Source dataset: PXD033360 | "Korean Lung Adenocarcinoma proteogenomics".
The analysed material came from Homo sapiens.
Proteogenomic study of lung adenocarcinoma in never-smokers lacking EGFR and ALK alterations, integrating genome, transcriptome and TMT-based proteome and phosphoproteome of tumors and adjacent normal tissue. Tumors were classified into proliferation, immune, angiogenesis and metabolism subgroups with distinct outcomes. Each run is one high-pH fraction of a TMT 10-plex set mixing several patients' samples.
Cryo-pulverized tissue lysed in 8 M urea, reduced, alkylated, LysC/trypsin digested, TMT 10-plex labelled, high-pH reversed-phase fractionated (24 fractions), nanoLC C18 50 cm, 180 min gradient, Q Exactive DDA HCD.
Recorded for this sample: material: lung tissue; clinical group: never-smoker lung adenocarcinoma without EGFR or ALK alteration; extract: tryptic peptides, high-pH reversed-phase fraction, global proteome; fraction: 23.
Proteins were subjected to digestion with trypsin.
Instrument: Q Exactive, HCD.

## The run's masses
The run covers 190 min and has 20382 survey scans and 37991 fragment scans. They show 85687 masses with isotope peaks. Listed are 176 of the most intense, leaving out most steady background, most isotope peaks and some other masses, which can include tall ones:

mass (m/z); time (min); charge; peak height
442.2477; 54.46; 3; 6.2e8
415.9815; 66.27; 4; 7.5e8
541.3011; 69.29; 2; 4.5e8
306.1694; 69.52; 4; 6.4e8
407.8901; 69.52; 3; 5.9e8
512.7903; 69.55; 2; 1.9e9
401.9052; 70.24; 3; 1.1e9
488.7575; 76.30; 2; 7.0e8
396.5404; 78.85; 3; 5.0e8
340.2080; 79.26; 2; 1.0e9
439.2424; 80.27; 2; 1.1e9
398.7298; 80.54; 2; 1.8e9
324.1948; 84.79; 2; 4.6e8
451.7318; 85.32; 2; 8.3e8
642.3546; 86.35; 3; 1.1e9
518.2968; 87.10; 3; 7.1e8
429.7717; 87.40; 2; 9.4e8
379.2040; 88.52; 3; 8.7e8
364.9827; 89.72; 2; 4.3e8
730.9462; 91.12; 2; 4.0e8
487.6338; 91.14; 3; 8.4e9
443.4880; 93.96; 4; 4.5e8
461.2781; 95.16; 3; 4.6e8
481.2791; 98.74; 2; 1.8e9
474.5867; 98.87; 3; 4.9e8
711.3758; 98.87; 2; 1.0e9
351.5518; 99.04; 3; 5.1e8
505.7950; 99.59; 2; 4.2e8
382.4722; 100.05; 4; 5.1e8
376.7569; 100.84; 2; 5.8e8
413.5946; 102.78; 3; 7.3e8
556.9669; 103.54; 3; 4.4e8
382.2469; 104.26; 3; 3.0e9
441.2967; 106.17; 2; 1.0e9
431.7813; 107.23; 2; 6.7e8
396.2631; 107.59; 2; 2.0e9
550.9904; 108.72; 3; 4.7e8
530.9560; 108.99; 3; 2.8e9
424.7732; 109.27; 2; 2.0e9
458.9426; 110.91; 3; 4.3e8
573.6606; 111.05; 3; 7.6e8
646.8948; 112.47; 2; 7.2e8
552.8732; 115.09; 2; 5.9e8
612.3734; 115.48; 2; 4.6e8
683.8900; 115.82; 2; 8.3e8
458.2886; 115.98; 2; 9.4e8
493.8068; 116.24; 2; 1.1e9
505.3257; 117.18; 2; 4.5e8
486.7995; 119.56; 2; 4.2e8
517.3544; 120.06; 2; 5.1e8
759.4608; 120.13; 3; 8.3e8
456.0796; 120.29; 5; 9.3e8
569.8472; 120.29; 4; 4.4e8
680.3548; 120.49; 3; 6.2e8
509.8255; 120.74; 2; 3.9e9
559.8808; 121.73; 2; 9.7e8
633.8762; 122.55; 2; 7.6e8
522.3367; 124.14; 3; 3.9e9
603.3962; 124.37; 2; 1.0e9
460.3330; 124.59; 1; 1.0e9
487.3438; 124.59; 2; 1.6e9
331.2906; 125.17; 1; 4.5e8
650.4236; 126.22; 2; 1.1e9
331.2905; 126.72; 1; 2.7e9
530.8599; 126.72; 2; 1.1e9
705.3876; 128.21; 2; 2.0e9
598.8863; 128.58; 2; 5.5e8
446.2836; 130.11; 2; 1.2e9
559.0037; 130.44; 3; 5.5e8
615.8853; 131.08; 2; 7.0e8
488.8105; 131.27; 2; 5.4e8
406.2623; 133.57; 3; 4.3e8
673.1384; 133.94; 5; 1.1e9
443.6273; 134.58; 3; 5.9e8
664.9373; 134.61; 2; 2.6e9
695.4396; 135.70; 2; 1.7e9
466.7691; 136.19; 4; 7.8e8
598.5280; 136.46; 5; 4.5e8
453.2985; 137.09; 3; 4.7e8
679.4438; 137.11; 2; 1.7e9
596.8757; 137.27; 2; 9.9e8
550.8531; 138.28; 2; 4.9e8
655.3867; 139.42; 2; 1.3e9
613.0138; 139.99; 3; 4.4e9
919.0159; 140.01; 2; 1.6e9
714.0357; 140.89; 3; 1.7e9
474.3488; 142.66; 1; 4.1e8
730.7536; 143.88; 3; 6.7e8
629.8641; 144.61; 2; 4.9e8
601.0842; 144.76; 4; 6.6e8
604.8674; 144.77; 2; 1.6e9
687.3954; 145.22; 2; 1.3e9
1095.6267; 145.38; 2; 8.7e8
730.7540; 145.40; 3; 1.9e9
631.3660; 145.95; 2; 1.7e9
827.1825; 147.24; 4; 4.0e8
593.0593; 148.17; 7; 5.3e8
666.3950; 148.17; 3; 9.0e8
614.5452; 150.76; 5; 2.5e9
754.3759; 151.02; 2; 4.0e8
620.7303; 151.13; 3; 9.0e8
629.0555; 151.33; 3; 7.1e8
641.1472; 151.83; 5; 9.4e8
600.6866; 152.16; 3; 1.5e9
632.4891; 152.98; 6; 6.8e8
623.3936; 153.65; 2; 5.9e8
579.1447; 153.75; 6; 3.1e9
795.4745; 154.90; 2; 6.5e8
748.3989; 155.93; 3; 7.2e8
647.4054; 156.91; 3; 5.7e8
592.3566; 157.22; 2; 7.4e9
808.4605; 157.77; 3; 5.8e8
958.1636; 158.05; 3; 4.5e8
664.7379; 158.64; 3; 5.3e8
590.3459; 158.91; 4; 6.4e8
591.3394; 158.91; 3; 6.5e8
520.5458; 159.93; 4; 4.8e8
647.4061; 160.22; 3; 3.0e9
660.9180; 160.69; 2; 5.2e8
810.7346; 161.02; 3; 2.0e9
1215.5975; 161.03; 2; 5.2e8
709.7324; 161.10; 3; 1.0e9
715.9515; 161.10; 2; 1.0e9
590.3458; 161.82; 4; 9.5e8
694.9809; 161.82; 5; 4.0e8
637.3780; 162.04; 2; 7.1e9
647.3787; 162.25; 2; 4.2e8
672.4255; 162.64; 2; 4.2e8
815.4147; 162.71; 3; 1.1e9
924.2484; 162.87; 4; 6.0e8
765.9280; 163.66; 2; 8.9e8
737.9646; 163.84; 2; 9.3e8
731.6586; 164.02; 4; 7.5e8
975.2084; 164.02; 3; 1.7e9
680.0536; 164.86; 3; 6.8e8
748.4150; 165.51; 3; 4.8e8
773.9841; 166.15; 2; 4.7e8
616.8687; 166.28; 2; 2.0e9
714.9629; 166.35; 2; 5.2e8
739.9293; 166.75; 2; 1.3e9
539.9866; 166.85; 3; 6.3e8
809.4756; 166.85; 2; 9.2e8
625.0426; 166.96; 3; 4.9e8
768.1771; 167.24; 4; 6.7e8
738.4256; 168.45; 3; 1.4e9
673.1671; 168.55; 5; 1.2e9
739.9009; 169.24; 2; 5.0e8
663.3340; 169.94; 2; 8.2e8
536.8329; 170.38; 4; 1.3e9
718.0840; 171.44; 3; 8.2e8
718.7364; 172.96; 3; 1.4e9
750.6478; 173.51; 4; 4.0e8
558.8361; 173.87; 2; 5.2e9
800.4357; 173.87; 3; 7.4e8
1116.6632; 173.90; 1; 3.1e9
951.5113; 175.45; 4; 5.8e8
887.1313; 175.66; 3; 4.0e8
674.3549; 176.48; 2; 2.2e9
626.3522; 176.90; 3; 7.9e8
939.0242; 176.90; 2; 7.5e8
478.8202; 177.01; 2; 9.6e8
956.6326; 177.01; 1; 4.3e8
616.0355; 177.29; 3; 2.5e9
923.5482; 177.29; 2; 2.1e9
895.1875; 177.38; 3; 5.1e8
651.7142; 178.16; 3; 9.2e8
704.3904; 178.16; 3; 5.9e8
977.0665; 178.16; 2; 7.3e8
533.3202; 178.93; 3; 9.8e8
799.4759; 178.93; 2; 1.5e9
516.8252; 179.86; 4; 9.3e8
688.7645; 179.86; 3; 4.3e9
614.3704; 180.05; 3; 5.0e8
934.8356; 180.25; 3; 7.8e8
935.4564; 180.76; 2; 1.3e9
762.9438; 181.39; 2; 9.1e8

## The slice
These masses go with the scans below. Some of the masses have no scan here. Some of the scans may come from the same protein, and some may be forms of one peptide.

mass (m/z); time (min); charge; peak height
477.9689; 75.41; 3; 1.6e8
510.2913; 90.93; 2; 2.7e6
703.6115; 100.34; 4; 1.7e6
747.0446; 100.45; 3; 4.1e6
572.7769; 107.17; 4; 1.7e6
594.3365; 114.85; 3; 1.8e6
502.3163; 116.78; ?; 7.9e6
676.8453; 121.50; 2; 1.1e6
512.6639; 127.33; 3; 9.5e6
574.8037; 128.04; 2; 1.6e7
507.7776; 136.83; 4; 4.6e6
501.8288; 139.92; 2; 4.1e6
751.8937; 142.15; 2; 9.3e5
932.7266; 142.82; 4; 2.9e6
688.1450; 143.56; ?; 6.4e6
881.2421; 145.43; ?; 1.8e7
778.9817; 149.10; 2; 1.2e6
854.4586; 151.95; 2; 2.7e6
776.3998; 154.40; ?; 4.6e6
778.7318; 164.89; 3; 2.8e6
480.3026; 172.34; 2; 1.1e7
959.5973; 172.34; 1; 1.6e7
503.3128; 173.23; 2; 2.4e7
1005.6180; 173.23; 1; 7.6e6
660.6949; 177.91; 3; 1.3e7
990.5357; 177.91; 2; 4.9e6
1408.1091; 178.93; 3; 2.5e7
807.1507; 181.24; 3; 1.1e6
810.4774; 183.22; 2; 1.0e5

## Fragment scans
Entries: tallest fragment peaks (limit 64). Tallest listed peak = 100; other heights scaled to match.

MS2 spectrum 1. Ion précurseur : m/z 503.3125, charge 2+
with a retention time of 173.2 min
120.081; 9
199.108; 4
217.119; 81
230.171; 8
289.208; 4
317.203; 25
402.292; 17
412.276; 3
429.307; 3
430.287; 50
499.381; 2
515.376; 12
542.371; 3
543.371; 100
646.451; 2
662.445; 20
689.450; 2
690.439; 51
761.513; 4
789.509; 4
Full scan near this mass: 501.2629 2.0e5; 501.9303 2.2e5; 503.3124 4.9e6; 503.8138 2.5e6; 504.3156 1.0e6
Peptide: [+229.1629]-SILFVPT
P(correct): 0.98
Other candidates: none close
Assigned peaks: 543.371 b3; 217.119 y2; 690.439 b4; 430.287 b2; 317.203 b1; 662.445 a4; 402.292 a2; 515.376 a3; 120.081 immonium F; 230.171 tag ion; 789.509 b5; 199.108 y2-H2O; 761.513 a5; 289.208 a1; 412.276 b2-H2O

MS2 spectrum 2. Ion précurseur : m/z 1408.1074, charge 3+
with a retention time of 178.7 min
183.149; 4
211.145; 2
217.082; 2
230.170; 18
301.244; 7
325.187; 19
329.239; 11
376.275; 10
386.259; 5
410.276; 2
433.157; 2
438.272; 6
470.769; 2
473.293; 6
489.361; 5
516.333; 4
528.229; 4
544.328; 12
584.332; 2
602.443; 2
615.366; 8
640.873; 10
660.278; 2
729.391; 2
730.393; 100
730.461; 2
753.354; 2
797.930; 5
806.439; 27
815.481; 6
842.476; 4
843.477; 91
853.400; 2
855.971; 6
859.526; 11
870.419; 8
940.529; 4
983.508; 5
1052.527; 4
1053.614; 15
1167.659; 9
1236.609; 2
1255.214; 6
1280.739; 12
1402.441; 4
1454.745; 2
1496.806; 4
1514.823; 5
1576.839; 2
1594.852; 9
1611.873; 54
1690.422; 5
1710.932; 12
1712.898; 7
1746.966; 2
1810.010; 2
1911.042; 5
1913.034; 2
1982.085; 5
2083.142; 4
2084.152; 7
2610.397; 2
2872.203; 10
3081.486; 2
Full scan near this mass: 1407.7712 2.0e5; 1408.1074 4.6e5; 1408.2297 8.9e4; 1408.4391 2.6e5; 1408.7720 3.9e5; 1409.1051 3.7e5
Peptide: [+229.1629]-VGSAADIPINISETDLSLLTATVVPPSGREEPC[+57.0215]LLK[+229.1629] at M+1
P(correct): 0.99
Other candidates: none close
Assigned peaks: 730.393 b6; 843.477 b7; 1611.873 y12; 806.439 y12^2+; 325.187 int. PIN; 230.170 tag ion; 1053.614 b9; 1710.932 y13; 544.328 b4; 1280.739 b11; 859.526 y5; 329.239 b1; 376.275 y1; 1167.659 b10; 1594.852 y12-NH3; 615.366 b5; 1712.898 b15; 2084.152 y17 13C; 301.244 a1; 473.293 b3; 1255.214 y21^2+; 438.272 int. IPIN; 855.971 y13^2+; 815.481 a7; 1911.042 y15; 1982.085 y16; 1514.823 y11; 489.361 y2; 386.259 b2; 797.930 y12-NH3^2+; 2083.142 y17; 940.529 b8; 1496.806 b13; 183.149 int. IP-CO; 516.333 a4; 217.082 int. SE; 211.145 int. IP; 602.443 y3; 1810.010 y14; 433.157 int. SETD

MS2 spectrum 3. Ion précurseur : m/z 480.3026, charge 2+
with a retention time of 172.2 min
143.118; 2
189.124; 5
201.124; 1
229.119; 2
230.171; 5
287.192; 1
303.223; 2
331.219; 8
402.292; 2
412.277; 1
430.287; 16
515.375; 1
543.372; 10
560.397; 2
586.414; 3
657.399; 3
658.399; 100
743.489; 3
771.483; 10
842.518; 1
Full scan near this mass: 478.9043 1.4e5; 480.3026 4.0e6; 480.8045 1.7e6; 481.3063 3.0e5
Peptide: [+229.1629]-TVLDLAV
P(correct): 0.99
Other candidates: none close
Assigned peaks: 658.399 b4; 430.287 b2; 543.372 b3; 771.483 b5; 331.219 b1; 189.124 y2; 230.171 tag ion; 743.489 a5; 402.292 a2; 303.223 a1; 229.119 int. LD; 515.375 a3; 842.518 b6; 201.124 int. LD-CO; 412.277 b2-H2O

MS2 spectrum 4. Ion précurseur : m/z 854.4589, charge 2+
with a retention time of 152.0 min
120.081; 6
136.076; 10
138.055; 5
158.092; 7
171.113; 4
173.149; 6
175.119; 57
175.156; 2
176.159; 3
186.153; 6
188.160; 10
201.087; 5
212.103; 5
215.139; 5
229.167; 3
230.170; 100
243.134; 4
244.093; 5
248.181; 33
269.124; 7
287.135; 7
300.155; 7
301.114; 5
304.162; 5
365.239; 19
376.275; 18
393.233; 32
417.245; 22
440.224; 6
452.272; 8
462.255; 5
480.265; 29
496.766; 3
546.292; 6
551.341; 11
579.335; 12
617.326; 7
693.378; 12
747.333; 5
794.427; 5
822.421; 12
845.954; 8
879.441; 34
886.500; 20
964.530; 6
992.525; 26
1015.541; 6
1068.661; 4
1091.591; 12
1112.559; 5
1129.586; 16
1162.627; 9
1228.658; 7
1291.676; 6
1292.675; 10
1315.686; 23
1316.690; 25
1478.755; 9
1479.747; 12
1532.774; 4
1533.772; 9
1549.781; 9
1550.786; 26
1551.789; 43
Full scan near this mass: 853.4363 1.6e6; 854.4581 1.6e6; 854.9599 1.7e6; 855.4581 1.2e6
Peptide: [+229.1629]-YSVNEGLVAEIER
P(correct): 0.99
Other candidates: none close
Assigned peaks: 230.170 tag ion; 175.119 y1; 879.441 b6; 393.233 b1; 480.265 b2; 992.525 b7; 1316.690 y12 13C; 1315.686 y12; 417.245 y3; 886.500 y8; 365.239 a1; 1129.586 y10; 693.378 b4; 1091.591 b8; 822.421 b5; 579.335 b3; 551.341 a3; 136.076 immonium Y; 1162.627 b9; 845.954 precursor-NH3^2+; 452.272 a2; 617.326 y5; 287.135 y2-NH3; 1228.658 y11; 300.155 int. EGL; 158.092 y1-NH3; 546.292 y4; 964.530 a7; 1291.676 b10; 1015.541 y9; 215.139 int. EI-CO; 794.427 a5; 1112.559 y10-NH3; 304.162 y2; 201.087 int. AE; 244.093 int. NE; 301.114 int. NEG; 462.255 b2-H2O; 243.134 int. EI; 171.113 int. GL

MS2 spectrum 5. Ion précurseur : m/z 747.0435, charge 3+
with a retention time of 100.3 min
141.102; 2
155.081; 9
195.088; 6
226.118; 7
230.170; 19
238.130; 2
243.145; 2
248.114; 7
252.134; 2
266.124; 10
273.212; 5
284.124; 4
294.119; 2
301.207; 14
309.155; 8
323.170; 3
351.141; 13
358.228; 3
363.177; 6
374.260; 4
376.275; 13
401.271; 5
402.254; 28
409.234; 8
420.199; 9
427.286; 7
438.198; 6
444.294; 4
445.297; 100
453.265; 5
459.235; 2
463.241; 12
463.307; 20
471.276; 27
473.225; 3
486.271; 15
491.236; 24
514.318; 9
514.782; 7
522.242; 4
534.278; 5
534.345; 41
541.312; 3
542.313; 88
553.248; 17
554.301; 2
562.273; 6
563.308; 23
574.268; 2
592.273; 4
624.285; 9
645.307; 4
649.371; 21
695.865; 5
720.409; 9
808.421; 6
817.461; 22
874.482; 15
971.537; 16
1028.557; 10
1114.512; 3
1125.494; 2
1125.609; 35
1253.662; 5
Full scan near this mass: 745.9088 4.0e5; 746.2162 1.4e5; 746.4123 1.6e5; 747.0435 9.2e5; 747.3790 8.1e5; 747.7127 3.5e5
Peptide: [+229.1629]-ATC[+47.9847]APQHGAPGPGPADASK[+229.1629]
P(correct): 0.90
Other candidates: none close
Assigned peaks: 445.297 y2-H2O; 534.345 y3; 1125.609 y10; 402.254 b2; 491.236 int. PQHGA; 563.308 y10^2+; 817.461 y6; 649.371 y4; 463.307 y2; 230.170 tag ion; 553.248 b3; 971.537 y8; 486.271 y8^2+; 874.482 y7; 301.207 b1; 376.275 y1; 266.124 int. QH; 1028.557 y9; 420.199 int. PQHG; 155.081 int. PG; 624.285 b4; 720.409 y5; 409.234 y6^2+; 309.155 int. PGPG; 514.782 y9^2+; 226.118 int. PQ; 808.421 y15^2+; 438.198 int. PGPAD; 195.088 int. HG; 363.177 int. PQH; 695.865 y13^2+; 1253.662 y12; 273.212 a1; 522.242 b8^2+; 374.260 a2; 284.124 int. PAD; 1114.512 b9; 323.170 int. APGP; 238.130 int. QH-CO; 252.134 int. PGP; 554.301 y10-H2O^2+

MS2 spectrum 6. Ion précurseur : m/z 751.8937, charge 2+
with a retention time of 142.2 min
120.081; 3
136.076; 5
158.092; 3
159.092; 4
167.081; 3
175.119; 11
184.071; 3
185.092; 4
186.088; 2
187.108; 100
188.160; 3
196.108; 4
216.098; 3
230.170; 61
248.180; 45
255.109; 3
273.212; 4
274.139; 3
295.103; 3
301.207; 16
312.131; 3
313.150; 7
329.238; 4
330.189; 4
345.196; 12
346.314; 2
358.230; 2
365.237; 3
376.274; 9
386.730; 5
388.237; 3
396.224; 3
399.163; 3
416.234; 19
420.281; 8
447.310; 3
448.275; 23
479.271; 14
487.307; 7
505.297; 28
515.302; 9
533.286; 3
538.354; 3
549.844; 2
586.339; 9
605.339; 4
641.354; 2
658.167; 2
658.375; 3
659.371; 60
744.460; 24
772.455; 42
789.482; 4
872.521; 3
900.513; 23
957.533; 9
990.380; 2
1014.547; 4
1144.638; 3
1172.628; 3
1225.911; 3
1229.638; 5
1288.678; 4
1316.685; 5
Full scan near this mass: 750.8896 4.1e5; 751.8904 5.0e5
Peptide: [+229.1629]-AFGPGLQGGSAGSPA
P(correct): 0.99
Other candidates: none close
Assigned peaks: 187.108 y2; 230.170 tag ion; 659.371 b5; 772.455 b6; 505.297 b3; 744.460 a6; 900.513 b7; 448.275 b2; 301.207 b1; 957.533 b8; 420.281 a2; 313.150 y4-H2O; 1316.685 b13; 1229.638 b12; 273.212 a1; 185.092 int. SP; 1014.547 b9; 1288.678 a13; 1172.628 b11; 167.081 int. SP-H2O; 872.521 a7; 120.081 immonium F; 216.098 int. GSA; 158.092 int. QG-CO; 396.224 int. PGLQ; 274.139 y3; 186.088 int. QG; 641.354 b5-H2O

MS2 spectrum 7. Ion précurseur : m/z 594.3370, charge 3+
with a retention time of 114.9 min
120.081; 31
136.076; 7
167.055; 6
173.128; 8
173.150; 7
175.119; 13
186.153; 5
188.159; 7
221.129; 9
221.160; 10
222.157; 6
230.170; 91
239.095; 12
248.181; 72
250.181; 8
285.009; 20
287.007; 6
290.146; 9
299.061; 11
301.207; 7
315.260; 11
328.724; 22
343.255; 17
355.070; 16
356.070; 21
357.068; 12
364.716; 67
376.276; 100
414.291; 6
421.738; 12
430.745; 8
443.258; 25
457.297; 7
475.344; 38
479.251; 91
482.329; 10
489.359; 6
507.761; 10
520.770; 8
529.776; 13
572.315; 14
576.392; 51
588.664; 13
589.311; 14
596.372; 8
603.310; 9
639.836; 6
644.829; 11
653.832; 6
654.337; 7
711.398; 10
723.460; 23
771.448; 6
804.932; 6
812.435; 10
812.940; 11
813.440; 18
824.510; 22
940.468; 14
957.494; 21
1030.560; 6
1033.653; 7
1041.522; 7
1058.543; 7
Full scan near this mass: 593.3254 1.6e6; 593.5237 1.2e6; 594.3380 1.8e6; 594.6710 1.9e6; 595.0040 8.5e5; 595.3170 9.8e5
Peptide: [+229.1629]-IRNDNDTFTVK[+229.1629]
P(correct): 0.99
Other candidates: none close
Assigned peaks: 376.276 y1; 230.170 tag ion; 479.251 b6^2+; 364.716 b4^2+; 576.392 y3; 475.344 y2; 120.081 immonium F; 723.460 y4; 824.510 y5; 957.494 b6; 343.255 b1; 940.468 b6-NH3; 588.664 precursor-NH3^3+; 529.776 b7^2+; 421.738 b5^2+; 644.829 b9-H2O^2+; 315.260 a1; 711.398 b4-NH3; 482.329 b2-NH3; 603.310 b8^2+; 250.181 b2^2+; 520.770 b7-H2O^2+; 596.372 b3-NH3; 1058.543 b7; 1041.522 b7-NH3; 654.337 b9^2+ 13C; 653.832 b9^2+

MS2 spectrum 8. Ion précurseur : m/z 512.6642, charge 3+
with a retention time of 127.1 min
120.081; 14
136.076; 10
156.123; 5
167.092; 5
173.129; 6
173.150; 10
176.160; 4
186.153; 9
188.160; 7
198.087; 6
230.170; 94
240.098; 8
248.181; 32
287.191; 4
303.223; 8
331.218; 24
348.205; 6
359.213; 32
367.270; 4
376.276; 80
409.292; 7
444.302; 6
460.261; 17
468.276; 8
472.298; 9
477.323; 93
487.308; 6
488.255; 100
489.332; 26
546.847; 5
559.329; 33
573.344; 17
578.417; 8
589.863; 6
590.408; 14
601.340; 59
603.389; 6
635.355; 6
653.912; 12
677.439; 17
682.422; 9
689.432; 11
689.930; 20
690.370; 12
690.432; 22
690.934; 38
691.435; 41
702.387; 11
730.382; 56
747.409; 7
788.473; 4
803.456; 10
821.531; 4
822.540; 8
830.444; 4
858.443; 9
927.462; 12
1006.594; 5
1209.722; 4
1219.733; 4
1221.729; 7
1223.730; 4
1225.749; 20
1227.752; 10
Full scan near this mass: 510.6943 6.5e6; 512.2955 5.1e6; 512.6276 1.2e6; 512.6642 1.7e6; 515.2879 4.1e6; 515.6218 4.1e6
Peptide: [+229.1629]-TLDMIK[+229.1629]K[+229.1629]
P(correct): 0.99
Other candidates: none close
Assigned peaks: 230.170 tag ion; 376.276 y1; 559.329 b3; 489.332 y4^2+; 331.218 b1; 690.370 b4; 803.456 b5; 303.223 a1; 444.302 b2; 603.389 y6^2+; 546.847 y5^2+; 367.270 y2^2+

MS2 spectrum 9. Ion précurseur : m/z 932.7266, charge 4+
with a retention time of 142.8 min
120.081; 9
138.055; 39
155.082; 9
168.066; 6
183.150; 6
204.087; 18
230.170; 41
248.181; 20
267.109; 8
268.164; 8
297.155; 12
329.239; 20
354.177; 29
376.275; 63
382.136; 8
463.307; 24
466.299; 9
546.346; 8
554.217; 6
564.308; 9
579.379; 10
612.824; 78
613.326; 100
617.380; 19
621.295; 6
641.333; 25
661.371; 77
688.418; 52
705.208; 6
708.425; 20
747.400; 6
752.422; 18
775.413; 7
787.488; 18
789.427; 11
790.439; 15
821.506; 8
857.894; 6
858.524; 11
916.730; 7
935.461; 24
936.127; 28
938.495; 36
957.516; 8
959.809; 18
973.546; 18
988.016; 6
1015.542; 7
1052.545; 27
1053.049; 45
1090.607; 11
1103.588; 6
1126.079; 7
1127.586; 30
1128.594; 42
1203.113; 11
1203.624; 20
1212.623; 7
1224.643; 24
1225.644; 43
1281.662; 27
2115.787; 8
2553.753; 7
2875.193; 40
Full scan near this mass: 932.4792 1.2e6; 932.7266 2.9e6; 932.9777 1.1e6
Peptide: none found

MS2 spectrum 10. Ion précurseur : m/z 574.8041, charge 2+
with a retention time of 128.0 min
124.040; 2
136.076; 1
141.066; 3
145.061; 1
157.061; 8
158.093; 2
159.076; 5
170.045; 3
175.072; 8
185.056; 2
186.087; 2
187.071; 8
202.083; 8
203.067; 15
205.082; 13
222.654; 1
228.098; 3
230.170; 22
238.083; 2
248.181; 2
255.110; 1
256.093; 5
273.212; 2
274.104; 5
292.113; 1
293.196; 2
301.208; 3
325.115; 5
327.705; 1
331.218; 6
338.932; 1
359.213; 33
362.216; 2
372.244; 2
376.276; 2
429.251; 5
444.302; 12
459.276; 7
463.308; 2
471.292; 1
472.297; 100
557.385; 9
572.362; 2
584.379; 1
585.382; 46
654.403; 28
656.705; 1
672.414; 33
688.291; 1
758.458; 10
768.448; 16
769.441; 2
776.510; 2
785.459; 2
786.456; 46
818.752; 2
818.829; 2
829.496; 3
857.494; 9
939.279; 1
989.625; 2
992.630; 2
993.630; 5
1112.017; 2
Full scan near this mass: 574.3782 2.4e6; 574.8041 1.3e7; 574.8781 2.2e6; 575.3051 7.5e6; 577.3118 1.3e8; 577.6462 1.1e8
Peptide: [+229.1629]-ELISNASDA
P(correct): 0.99
Other candidates: none close
Assigned peaks: 472.297 b2; 786.456 b5; 585.382 b3; 359.213 b1; 672.414 b4; 654.403 b4-H2O; 230.170 tag ion; 768.448 b5-H2O; 203.067 int. SD; 205.082 y2; 444.302 a2; 758.458 a5; 557.385 a3; 857.494 b6; 175.072 int. SD-CO; 187.071 y2-H2O; 202.083 int. SN; 331.218 a1; 159.076 int. AS; 274.104 y3-H2O; 829.496 a6; 141.066 int. AS-H2O; 158.093 int. NA-CO; 186.087 int. NA; 185.056 int. SD-H2O; 292.113 y3

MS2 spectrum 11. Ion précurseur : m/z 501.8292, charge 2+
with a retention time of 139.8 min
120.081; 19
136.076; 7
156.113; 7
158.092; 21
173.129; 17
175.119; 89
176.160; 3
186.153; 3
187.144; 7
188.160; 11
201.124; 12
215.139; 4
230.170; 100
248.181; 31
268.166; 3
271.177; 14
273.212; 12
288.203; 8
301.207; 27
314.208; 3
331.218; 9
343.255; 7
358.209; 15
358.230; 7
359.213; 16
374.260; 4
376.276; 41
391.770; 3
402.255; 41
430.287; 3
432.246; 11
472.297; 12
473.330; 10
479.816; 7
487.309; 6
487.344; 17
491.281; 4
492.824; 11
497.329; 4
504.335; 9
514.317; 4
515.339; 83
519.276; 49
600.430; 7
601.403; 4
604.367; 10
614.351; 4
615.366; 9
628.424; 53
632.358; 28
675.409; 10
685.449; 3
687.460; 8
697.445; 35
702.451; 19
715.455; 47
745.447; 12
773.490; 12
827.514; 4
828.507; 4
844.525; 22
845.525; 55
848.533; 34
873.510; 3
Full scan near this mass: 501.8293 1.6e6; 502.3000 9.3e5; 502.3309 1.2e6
Peptide: [+229.1629]-ATLLSLR
P(correct): 0.98
Other candidates: none close
Assigned peaks: 230.170 tag ion; 175.119 y1; 515.339 b3; 628.424 b4; 715.455 b5; 402.255 b2; 697.445 b5-H2O; 301.207 b1; 158.092 y1-NH3; 702.451 y6; 173.129 int. LS-CO; 487.344 a3; 358.209 y3-NH3; 271.177 y2-NH3; 273.212 a1; 201.124 int. LS; 492.824 precursor-H2O^2+; 687.460 a5; 288.203 y2; 187.144 int. TL-CO; 600.430 a4; 215.139 int. TL; 497.329 b3-H2O; 601.403 y5; 374.260 a2; 314.208 int. LLS

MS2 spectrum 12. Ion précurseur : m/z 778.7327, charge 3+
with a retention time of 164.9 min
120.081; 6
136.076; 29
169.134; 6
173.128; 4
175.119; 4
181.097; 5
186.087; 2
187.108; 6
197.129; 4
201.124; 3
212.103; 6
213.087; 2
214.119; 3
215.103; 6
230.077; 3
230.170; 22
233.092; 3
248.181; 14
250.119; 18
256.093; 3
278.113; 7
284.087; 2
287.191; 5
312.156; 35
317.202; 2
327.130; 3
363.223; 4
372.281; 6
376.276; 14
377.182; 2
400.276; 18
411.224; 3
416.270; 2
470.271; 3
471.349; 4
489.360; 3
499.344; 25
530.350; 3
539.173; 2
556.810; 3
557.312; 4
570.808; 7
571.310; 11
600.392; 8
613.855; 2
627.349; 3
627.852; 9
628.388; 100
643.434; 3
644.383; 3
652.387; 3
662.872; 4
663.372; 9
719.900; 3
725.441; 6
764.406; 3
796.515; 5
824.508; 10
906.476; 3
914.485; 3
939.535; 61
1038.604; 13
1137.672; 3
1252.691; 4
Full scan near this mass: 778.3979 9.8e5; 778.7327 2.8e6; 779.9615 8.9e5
Peptide: [+229.1629]-GLVEPVDVVDNADGTQTVNY
P(correct): 0.90
Other candidates: none close
Assigned peaks: 628.388 b4; 939.535 b7; 312.156 int. PVD; 136.076 immonium Y; 499.344 b3; 230.170 tag ion; 400.276 b2; 1038.604 b8; 824.508 b6; 600.392 a4; 278.113 y2-H2O; 169.134 int. PV-CO; 187.108 int. VD-CO; 725.441 b5; 372.281 a2; 215.103 int. VD; 287.191 b1; 796.515 a6; 471.349 a3; 173.128 int. TV-CO; 1252.691 b10; 197.129 int. PV; 230.077 int. DN; 411.224 int. PVDV; 201.124 int. TV; 214.119 int. VN; 1137.672 b9; 186.087 int. NA; 377.182 y3-H2O

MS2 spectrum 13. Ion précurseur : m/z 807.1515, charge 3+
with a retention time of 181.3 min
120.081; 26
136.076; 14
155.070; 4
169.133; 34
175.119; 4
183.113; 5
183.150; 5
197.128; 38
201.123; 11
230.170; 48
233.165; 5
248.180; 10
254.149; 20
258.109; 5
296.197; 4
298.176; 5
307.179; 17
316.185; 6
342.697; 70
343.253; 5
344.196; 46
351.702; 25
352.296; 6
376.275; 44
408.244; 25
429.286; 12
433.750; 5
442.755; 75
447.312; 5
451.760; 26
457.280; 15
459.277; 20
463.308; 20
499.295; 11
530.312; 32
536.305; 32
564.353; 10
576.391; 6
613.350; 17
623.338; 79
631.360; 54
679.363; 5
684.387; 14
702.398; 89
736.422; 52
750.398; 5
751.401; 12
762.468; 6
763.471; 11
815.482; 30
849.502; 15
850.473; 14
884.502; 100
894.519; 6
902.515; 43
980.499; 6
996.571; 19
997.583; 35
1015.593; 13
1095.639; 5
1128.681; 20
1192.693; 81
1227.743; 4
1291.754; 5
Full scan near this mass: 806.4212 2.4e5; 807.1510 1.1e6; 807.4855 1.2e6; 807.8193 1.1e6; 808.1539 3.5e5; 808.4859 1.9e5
Peptide: [+229.1629]-SAAATALSLLVPVFIISC[+57.0215]K[+229.1629]
P(correct): 0.99
Other candidates: none close
Assigned peaks: 884.502 b8-H2O; 702.398 b6; 1192.693 y8; 623.338 y3; 631.360 b5; 736.422 y4; 230.170 tag ion; 344.196 int. PVF; 376.275 y1; 902.515 b8; 197.128 int. VP; 997.583 b9-H2O; 169.133 int. VP-CO; 536.305 y2; 530.312 b4; 815.482 b7; 120.081 immonium F; 459.277 b3; 1128.681 b10; 996.571 y6; 613.350 b5-H2O; 849.502 y5; 457.280 int. PVFI; 684.387 b6-H2O; 1015.593 b9; 201.123 int. LS; 1291.754 y9; 183.113 int. LS-H2O; 1095.639 y7; 1227.743 b11; 296.197 int. VPV

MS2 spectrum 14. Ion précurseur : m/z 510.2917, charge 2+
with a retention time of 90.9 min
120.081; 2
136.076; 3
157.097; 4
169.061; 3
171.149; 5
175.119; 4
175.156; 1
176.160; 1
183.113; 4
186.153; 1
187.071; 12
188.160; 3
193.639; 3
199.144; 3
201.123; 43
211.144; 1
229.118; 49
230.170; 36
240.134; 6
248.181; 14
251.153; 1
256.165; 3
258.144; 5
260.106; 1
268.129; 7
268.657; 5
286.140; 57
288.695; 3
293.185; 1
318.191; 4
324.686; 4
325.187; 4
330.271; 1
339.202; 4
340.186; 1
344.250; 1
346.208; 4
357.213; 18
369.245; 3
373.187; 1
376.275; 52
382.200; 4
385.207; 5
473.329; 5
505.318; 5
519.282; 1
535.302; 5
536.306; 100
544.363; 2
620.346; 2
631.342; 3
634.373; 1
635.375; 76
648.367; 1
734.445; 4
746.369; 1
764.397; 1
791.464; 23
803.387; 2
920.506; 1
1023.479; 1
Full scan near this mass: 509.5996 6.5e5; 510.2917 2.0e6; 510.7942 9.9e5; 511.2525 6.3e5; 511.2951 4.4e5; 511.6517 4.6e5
Peptide: VEGVVC[+57.0215]K[+229.1629]
P(correct): 0.99
Other candidates: none close
Assigned peaks: 536.306 y2; 635.375 y3; 286.140 b3; 376.275 y1; 229.118 b2; 201.123 a2; 230.170 tag ion; 791.464 y5; 357.213 a4; 187.071 int. EG; 268.129 b3-H2O; 385.207 b4; 258.144 a3; 171.149 int. VV-CO; 157.097 int. GV; 734.445 y4; 169.061 int. EG-H2O; 256.165 int. GVV; 199.144 int. VV; 920.506 y6; 519.282 y2-NH3; 260.106 int. VC[+57.0215]

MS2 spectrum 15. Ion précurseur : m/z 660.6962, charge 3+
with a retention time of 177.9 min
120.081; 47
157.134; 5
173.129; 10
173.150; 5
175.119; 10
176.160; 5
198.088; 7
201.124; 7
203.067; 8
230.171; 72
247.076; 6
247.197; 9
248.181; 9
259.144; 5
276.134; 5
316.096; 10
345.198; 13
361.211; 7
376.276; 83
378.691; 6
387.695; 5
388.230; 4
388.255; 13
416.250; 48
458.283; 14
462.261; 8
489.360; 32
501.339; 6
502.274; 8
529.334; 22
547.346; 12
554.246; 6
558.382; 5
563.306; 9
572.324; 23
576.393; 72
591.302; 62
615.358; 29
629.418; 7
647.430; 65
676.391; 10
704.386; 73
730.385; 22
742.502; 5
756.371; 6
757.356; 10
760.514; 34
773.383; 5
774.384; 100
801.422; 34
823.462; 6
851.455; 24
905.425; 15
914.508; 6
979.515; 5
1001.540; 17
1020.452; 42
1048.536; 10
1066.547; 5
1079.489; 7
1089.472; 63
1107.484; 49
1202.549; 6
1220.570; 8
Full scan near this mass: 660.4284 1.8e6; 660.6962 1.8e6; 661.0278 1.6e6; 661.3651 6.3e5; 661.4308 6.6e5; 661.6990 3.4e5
Peptide: [+229.1629]-DLNSDMDSILASLK[+229.1629]
P(correct): 0.99
Other candidates: none close
Assigned peaks: 774.384 b5; 376.276 y1; 576.393 y3; 230.171 tag ion; 647.430 y4; 1089.472 b8-H2O; 1107.484 b8; 1020.452 b7; 760.514 y5; 489.360 y2; 572.324 b3; 905.425 b6; 458.283 b2; 345.198 b1; 173.129 int. SI-CO; 757.356 b5-NH3; 1220.570 b9; 203.067 int. SD; 629.418 y4-H2O; 1079.489 a8; 201.124 int. SI; 247.076 int. DM; 1202.549 b9-H2O; 756.371 b5-H2O; 558.382 y3-H2O; 742.502 y5-H2O

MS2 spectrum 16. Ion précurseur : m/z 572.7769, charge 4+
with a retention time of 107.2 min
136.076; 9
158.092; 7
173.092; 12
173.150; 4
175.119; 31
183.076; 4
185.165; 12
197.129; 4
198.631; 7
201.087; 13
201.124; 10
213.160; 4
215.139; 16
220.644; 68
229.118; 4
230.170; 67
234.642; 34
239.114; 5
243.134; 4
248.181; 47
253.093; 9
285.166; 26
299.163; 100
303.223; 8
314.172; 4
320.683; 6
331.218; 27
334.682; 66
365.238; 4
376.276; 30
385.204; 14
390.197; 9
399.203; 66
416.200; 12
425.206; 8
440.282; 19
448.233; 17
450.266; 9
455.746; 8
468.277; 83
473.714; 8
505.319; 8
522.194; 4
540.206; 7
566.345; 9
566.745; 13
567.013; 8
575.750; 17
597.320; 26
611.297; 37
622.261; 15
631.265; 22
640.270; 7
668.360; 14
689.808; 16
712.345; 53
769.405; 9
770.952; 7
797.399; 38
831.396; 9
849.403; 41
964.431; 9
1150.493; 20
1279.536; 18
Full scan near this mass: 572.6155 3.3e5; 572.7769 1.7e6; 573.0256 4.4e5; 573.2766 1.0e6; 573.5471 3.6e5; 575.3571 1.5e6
Peptide: [+229.1629]-THEAEIVEGEN[+0.9840]HTYC[+57.0215]IR
P(correct): 0.99
Other candidates: none close
Assigned peaks: 299.163 b3^2+; 468.277 b2; 230.170 tag ion; 399.203 b5^2+; 334.682 b4^2+; 712.345 y5; 849.403 y6; 797.399 b5; 611.297 y4; 234.642 b2^2+; 175.119 y1; 331.218 b1; 597.320 b3; 631.265 y10-H2O^2+; 1150.493 y9; 440.282 a2; 1279.536 y10; 575.750 y9^2+; 448.233 y3; 215.139 int. EI-CO; 689.808 y11^2+; 668.360 b4; 566.745 y9-H2O^2+; 201.087 int. EA; 416.200 y6-H2O^2+; 173.092 int. EA-CO; 185.165 int. IV-CO; 201.124 int. VE-CO; 450.266 b2-H2O; 769.405 a5; 964.431 y7; 390.197 b5-H2O^2+; 253.093 int. N[+0.9840]H; 136.076 immonium Y; 831.396 y6-H2O; 455.746 b6^2+; 303.223 a1; 425.206 y6^2+; 473.714 y7-H2O^2+; 158.092 y1-NH3; 640.270 y10^2+; 239.114 int. HT; 183.076 int. EA-H2O; 229.118 int. VE; 243.134 int. EI; 213.160 int. IV; 314.172 int. AEI

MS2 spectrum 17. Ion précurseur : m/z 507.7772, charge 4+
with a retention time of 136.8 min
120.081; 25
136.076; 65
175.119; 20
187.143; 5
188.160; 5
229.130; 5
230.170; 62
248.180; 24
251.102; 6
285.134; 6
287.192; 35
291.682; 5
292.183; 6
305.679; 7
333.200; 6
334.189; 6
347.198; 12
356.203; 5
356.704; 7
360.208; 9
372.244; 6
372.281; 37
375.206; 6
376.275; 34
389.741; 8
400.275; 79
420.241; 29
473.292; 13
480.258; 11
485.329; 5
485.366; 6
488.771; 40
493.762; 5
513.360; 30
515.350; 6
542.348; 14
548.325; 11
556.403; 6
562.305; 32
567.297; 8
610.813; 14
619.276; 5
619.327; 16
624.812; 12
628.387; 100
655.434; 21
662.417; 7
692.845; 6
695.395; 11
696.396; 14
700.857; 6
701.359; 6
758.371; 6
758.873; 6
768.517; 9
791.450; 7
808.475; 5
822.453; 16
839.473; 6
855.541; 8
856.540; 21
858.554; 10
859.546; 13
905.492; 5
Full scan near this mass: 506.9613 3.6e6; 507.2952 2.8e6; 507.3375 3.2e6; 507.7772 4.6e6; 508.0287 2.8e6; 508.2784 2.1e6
Peptide: [+229.1629]-GLIDYNFHC[+57.0215]FRK[+229.1629]
P(correct): 0.99
Other candidates: none close
Assigned peaks: 628.387 b4; 400.275 b2; 136.076 immonium Y; 230.170 tag ion; 488.771 y5^2+; 372.281 a2; 287.192 b1; 376.275 y1; 562.305 y6^2+; 513.360 b3; 420.241 y4^2+; 120.081 immonium F; 619.327 y7^2+; 822.453 y4-NH3; 610.813 y7-NH3^2+; 480.258 y5-NH3^2+; 791.450 b5; 662.417 y3-NH3; 758.873 y9^2+ 13C; 515.350 y2-NH3; 701.359 y8^2+ 13C; 700.857 y8^2+; 839.473 y4; 758.371 y9^2+; 285.134 int. FH; 375.206 y6^3+; 485.366 a3; 905.492 b6

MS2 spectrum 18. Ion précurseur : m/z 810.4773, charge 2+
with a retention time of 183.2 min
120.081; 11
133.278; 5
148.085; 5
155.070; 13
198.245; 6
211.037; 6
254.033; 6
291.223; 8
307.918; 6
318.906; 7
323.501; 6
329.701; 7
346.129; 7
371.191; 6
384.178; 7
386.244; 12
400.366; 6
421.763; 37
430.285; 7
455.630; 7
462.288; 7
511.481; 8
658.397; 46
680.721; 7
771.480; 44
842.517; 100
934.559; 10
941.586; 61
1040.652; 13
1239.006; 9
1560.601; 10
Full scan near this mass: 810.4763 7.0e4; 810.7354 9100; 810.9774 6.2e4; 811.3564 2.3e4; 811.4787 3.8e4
Against scan 3, this peptide measures about 660.35 Da heavier. Recurring here: that scan's b2, b4, b5 and b6.
Peptide: [+229.1629]-TVLDLAVVLFETA
P(correct): 0.99
Other candidates: none close
Assigned peaks: 842.517 b6; 941.586 b7; 658.397 b4; 771.480 b5; 1040.652 b8; 120.081 immonium F; 430.285 b2

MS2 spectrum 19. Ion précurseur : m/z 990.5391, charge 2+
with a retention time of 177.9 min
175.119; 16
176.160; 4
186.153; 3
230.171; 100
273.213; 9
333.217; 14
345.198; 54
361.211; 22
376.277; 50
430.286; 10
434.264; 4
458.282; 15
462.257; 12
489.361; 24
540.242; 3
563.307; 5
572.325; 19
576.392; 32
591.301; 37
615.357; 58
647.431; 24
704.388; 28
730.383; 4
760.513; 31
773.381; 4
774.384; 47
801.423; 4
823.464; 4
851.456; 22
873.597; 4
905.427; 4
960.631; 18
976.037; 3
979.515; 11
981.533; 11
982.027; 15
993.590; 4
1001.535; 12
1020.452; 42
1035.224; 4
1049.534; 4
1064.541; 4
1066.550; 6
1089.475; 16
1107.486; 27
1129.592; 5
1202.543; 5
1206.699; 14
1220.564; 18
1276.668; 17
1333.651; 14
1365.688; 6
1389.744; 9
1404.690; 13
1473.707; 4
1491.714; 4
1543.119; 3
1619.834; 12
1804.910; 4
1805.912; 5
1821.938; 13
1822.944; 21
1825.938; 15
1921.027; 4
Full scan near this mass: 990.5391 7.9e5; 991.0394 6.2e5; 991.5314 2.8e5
Same neutral mass as scan 15, in a different charge state and at about the same time. Shared peaks include that scan's b7, b8, b9, y1, y2, y3, y4 and y5.
Peptide: [+229.1629]-DLNSDMDSILASLK[+229.1629]
P(correct): 0.99
Other candidates: none close
Assigned peaks: 230.171 tag ion; 345.198 b1; 376.277 y1; 774.384 b5; 1020.452 b7; 576.392 y3; 760.513 y5; 1107.486 b8; 647.431 y4; 489.361 y2; 572.325 b3; 1220.564 b9; 960.631 y7; 1089.475 b8-H2O; 982.027 precursor-NH3^2+; 458.282 b2; 1206.699 y9; 1333.651 b10; 1404.690 b11; 981.533 precursor-H2O^2+; 430.286 a2; 1473.707 b12-H2O; 873.597 y6; 905.427 b6; 1491.714 b12

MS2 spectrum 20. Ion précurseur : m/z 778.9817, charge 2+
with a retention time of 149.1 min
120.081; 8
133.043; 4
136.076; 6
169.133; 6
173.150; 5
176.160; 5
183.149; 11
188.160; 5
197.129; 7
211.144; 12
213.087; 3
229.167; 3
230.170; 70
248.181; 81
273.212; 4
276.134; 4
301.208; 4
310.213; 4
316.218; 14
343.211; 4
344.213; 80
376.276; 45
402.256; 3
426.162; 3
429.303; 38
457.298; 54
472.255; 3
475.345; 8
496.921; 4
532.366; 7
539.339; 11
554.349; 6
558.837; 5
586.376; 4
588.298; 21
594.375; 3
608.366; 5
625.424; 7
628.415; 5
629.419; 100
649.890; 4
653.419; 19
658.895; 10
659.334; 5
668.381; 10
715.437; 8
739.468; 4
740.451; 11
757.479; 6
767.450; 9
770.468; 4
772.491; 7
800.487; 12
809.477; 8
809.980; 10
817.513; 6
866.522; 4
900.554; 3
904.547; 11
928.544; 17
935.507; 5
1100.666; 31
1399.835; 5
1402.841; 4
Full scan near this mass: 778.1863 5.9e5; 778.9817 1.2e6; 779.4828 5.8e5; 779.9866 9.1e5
Peptide: [+229.1629]-NLPVFQPGVK[+229.1629]
P(correct): 0.99
Other candidates: none close
Assigned peaks: 629.419 y4; 344.213 b1; 230.170 tag ion; 457.298 b2; 376.276 y1; 429.303 a2; 1100.666 y8; 653.419 b4; 928.544 b6; 316.218 a1; 211.144 int. LP; 800.487 b5; 183.149 int. LP-CO; 740.451 y5-NH3; 904.547 y6; 120.081 immonium F; 475.345 y2; 772.491 a5; 625.424 a4; 197.129 int. PV; 532.366 y3; 554.349 b3; 757.479 y5; 169.133 int. PV-CO; 310.213 int. LPV; 770.468 precursor-NH3^2+; 276.134 int. FQ; 472.255 int. PVFQ; 900.554 a6

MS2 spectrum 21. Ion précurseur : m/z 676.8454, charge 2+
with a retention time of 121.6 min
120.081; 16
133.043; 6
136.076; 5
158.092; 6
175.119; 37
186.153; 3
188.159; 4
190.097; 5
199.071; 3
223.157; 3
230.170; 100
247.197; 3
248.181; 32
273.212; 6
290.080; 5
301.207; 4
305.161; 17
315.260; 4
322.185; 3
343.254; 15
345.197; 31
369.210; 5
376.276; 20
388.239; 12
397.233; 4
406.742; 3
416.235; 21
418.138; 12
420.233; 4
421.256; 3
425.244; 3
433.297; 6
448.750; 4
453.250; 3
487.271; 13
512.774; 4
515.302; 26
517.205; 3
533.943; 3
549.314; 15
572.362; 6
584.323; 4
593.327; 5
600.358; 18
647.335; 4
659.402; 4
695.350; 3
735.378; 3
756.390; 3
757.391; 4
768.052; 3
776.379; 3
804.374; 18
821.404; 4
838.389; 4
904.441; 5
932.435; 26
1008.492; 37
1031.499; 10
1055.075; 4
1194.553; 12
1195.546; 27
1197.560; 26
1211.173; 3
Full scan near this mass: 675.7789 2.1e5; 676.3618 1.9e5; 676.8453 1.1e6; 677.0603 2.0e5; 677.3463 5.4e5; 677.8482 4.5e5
Peptide: [+229.1629]-DAVC[+57.0215]EQVFR
P(correct): 0.99
Other candidates: none close
Assigned peaks: 230.170 tag ion; 175.119 y1; 1008.492 y8; 345.197 b1; 515.302 b3; 932.435 b6; 416.235 b2; 804.374 b5; 305.161 y2-NH3; 120.081 immonium F; 549.314 y4; 388.239 a2; 418.138 int. C[+57.0215]EQ; 1031.499 b7; 133.043 immonium C(cam); 158.092 y1-NH3; 904.441 a6; 838.389 y6; 421.256 y3; 517.205 int. VC[+57.0215]EQ; 776.379 a5; 322.185 y2

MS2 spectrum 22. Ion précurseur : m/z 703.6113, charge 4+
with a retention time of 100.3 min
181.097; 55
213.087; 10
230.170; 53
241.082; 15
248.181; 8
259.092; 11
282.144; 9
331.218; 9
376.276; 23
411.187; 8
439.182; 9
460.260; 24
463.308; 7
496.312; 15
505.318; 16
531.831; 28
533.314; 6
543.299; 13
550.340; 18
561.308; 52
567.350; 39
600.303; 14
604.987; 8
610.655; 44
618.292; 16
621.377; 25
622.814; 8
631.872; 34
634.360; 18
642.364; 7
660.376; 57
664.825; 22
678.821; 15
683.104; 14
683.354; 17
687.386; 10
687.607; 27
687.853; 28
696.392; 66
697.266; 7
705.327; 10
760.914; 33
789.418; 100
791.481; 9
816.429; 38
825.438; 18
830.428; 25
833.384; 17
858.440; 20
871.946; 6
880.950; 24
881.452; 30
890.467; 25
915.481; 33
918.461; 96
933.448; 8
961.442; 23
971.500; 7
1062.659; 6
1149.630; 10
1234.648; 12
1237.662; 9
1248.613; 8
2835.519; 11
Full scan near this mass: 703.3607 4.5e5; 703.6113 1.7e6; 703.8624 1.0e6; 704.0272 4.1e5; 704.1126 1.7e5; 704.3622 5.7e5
Peptide: [+229.1629]-TETVEEPM[+15.9949]EEEEAAK[+229.1629]EEK[+229.1629]
P(correct): 0.90
Other candidates: none close
Assigned peaks: 789.418 b5; 918.461 b6; 696.392 y8^2+; 660.376 b4; 230.170 tag ion; 561.308 b3; 567.350 y6^2+; 816.429 y10-H2O^2+; 631.872 y7^2+; 760.914 y9^2+; 687.853 precursor-CH4SO^4+ 13C; 531.831 y5^2+; 687.607 precursor-CH4SO^4+; 890.467 a6; 460.260 b2; 376.276 y1; 634.360 y3; 825.438 y10^2+; 505.318 y2; 496.312 y4^2+; 241.082 int. EE-H2O; 543.299 b3-H2O; 259.092 int. EE; 687.386 y8-H2O^2+; 331.218 b1; 642.364 b4-H2O; 1062.659 y5; 533.314 a3

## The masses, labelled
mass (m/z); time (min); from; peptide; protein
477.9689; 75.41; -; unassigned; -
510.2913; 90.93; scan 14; VEGVVC[+57.0215]K[+229.1629]; RBP1
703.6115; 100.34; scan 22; [+229.1629]-TETVEEPM[+15.9949]EEEEAAK[+229.1629]EEK[+229.1629]; HSP90B1
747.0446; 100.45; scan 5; [+229.1629]-ATC[+47.9847]APQHGAPGPGPADASK[+229.1629]; FLNA
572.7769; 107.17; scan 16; [+229.1629]-THEAEIVEGEN[+0.9840]HTYC[+57.0215]IR; FLNA
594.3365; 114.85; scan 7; [+229.1629]-IRNDNDTFTVK[+229.1629]; FLNA
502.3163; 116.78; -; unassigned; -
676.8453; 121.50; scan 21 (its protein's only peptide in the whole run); [+229.1629]-DAVC[+57.0215]EQVFR; RBP5 (rests on one peptide)
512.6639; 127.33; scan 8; [+229.1629]-TLDMIK[+229.1629]K[+229.1629]; HSP90B1 (or a close relative)
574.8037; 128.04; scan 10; [+229.1629]-ELISNASDA; HSP90B1 (or a close relative)
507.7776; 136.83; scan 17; [+229.1629]-GLIDYNFHC[+57.0215]FRK[+229.1629]; RRAGC (or a close relative)
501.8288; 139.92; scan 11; [+229.1629]-ATLLSLR; FOCAD
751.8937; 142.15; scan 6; [+229.1629]-AFGPGLQGGSAGSPA; FLNA
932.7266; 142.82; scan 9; unassigned; -
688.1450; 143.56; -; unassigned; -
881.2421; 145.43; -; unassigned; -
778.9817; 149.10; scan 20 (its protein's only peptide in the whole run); [+229.1629]-NLPVFQPGVK[+229.1629]; EXOC7 (rests on one peptide)
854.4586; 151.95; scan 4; [+229.1629]-YSVNEGLVAEIER; NEDD1
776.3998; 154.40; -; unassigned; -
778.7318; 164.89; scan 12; [+229.1629]-GLVEPVDVVDNADGTQTVNY; FLNA
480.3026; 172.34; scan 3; [+229.1629]-TVLDLAV; HSP90B1 (or a close relative)
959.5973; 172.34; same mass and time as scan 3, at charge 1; [+229.1629]-TVLDLAV; HSP90B1 (or a close relative)
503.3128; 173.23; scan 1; [+229.1629]-SILFVPT; HSP90B1 (or a close relative)
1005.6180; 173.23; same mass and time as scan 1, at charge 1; [+229.1629]-SILFVPT; HSP90B1 (or a close relative)
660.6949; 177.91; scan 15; [+229.1629]-DLNSDMDSILASLK[+229.1629]; HADHA
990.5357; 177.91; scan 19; [+229.1629]-DLNSDMDSILASLK[+229.1629]; HADHA
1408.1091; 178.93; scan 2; [+229.1629]-VGSAADIPINISETDLSLLTATVVPPSGREEPC[+57.0215]LLK[+229.1629] at M+1; FLNA
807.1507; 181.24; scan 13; [+229.1629]-SAAATALSLLVPVFIISC[+57.0215]K[+229.1629]; FOCAD
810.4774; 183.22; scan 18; [+229.1629]-TVLDLAVVLFETA; HSP90B1

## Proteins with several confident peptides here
- Scans 1, 3, 8, 10, 18 and 22: 6 peptides of Endoplasmin (HSP90B1, P14625). These scans cover residues 103-111, 286-303, 385-391, 468-474 and 709-721 of its 803 residues. 4 of the peptides could also come from a close relative.
- Scans 2, 5, 6, 7, 12 and 16: 6 peptides of Filamin-A (FLNA, P21333). These scans cover residues 827-837, 1072-1086, 1492-1511, 1965-2000, 2185-2201 and 2541-2559 of its 2647 residues.
- Scans 11 and 13: 2 peptides of Focadhesin (FOCAD, Q5VW36). These scans cover residues 1041-1059 and 1778-1784 of its 1801 residues.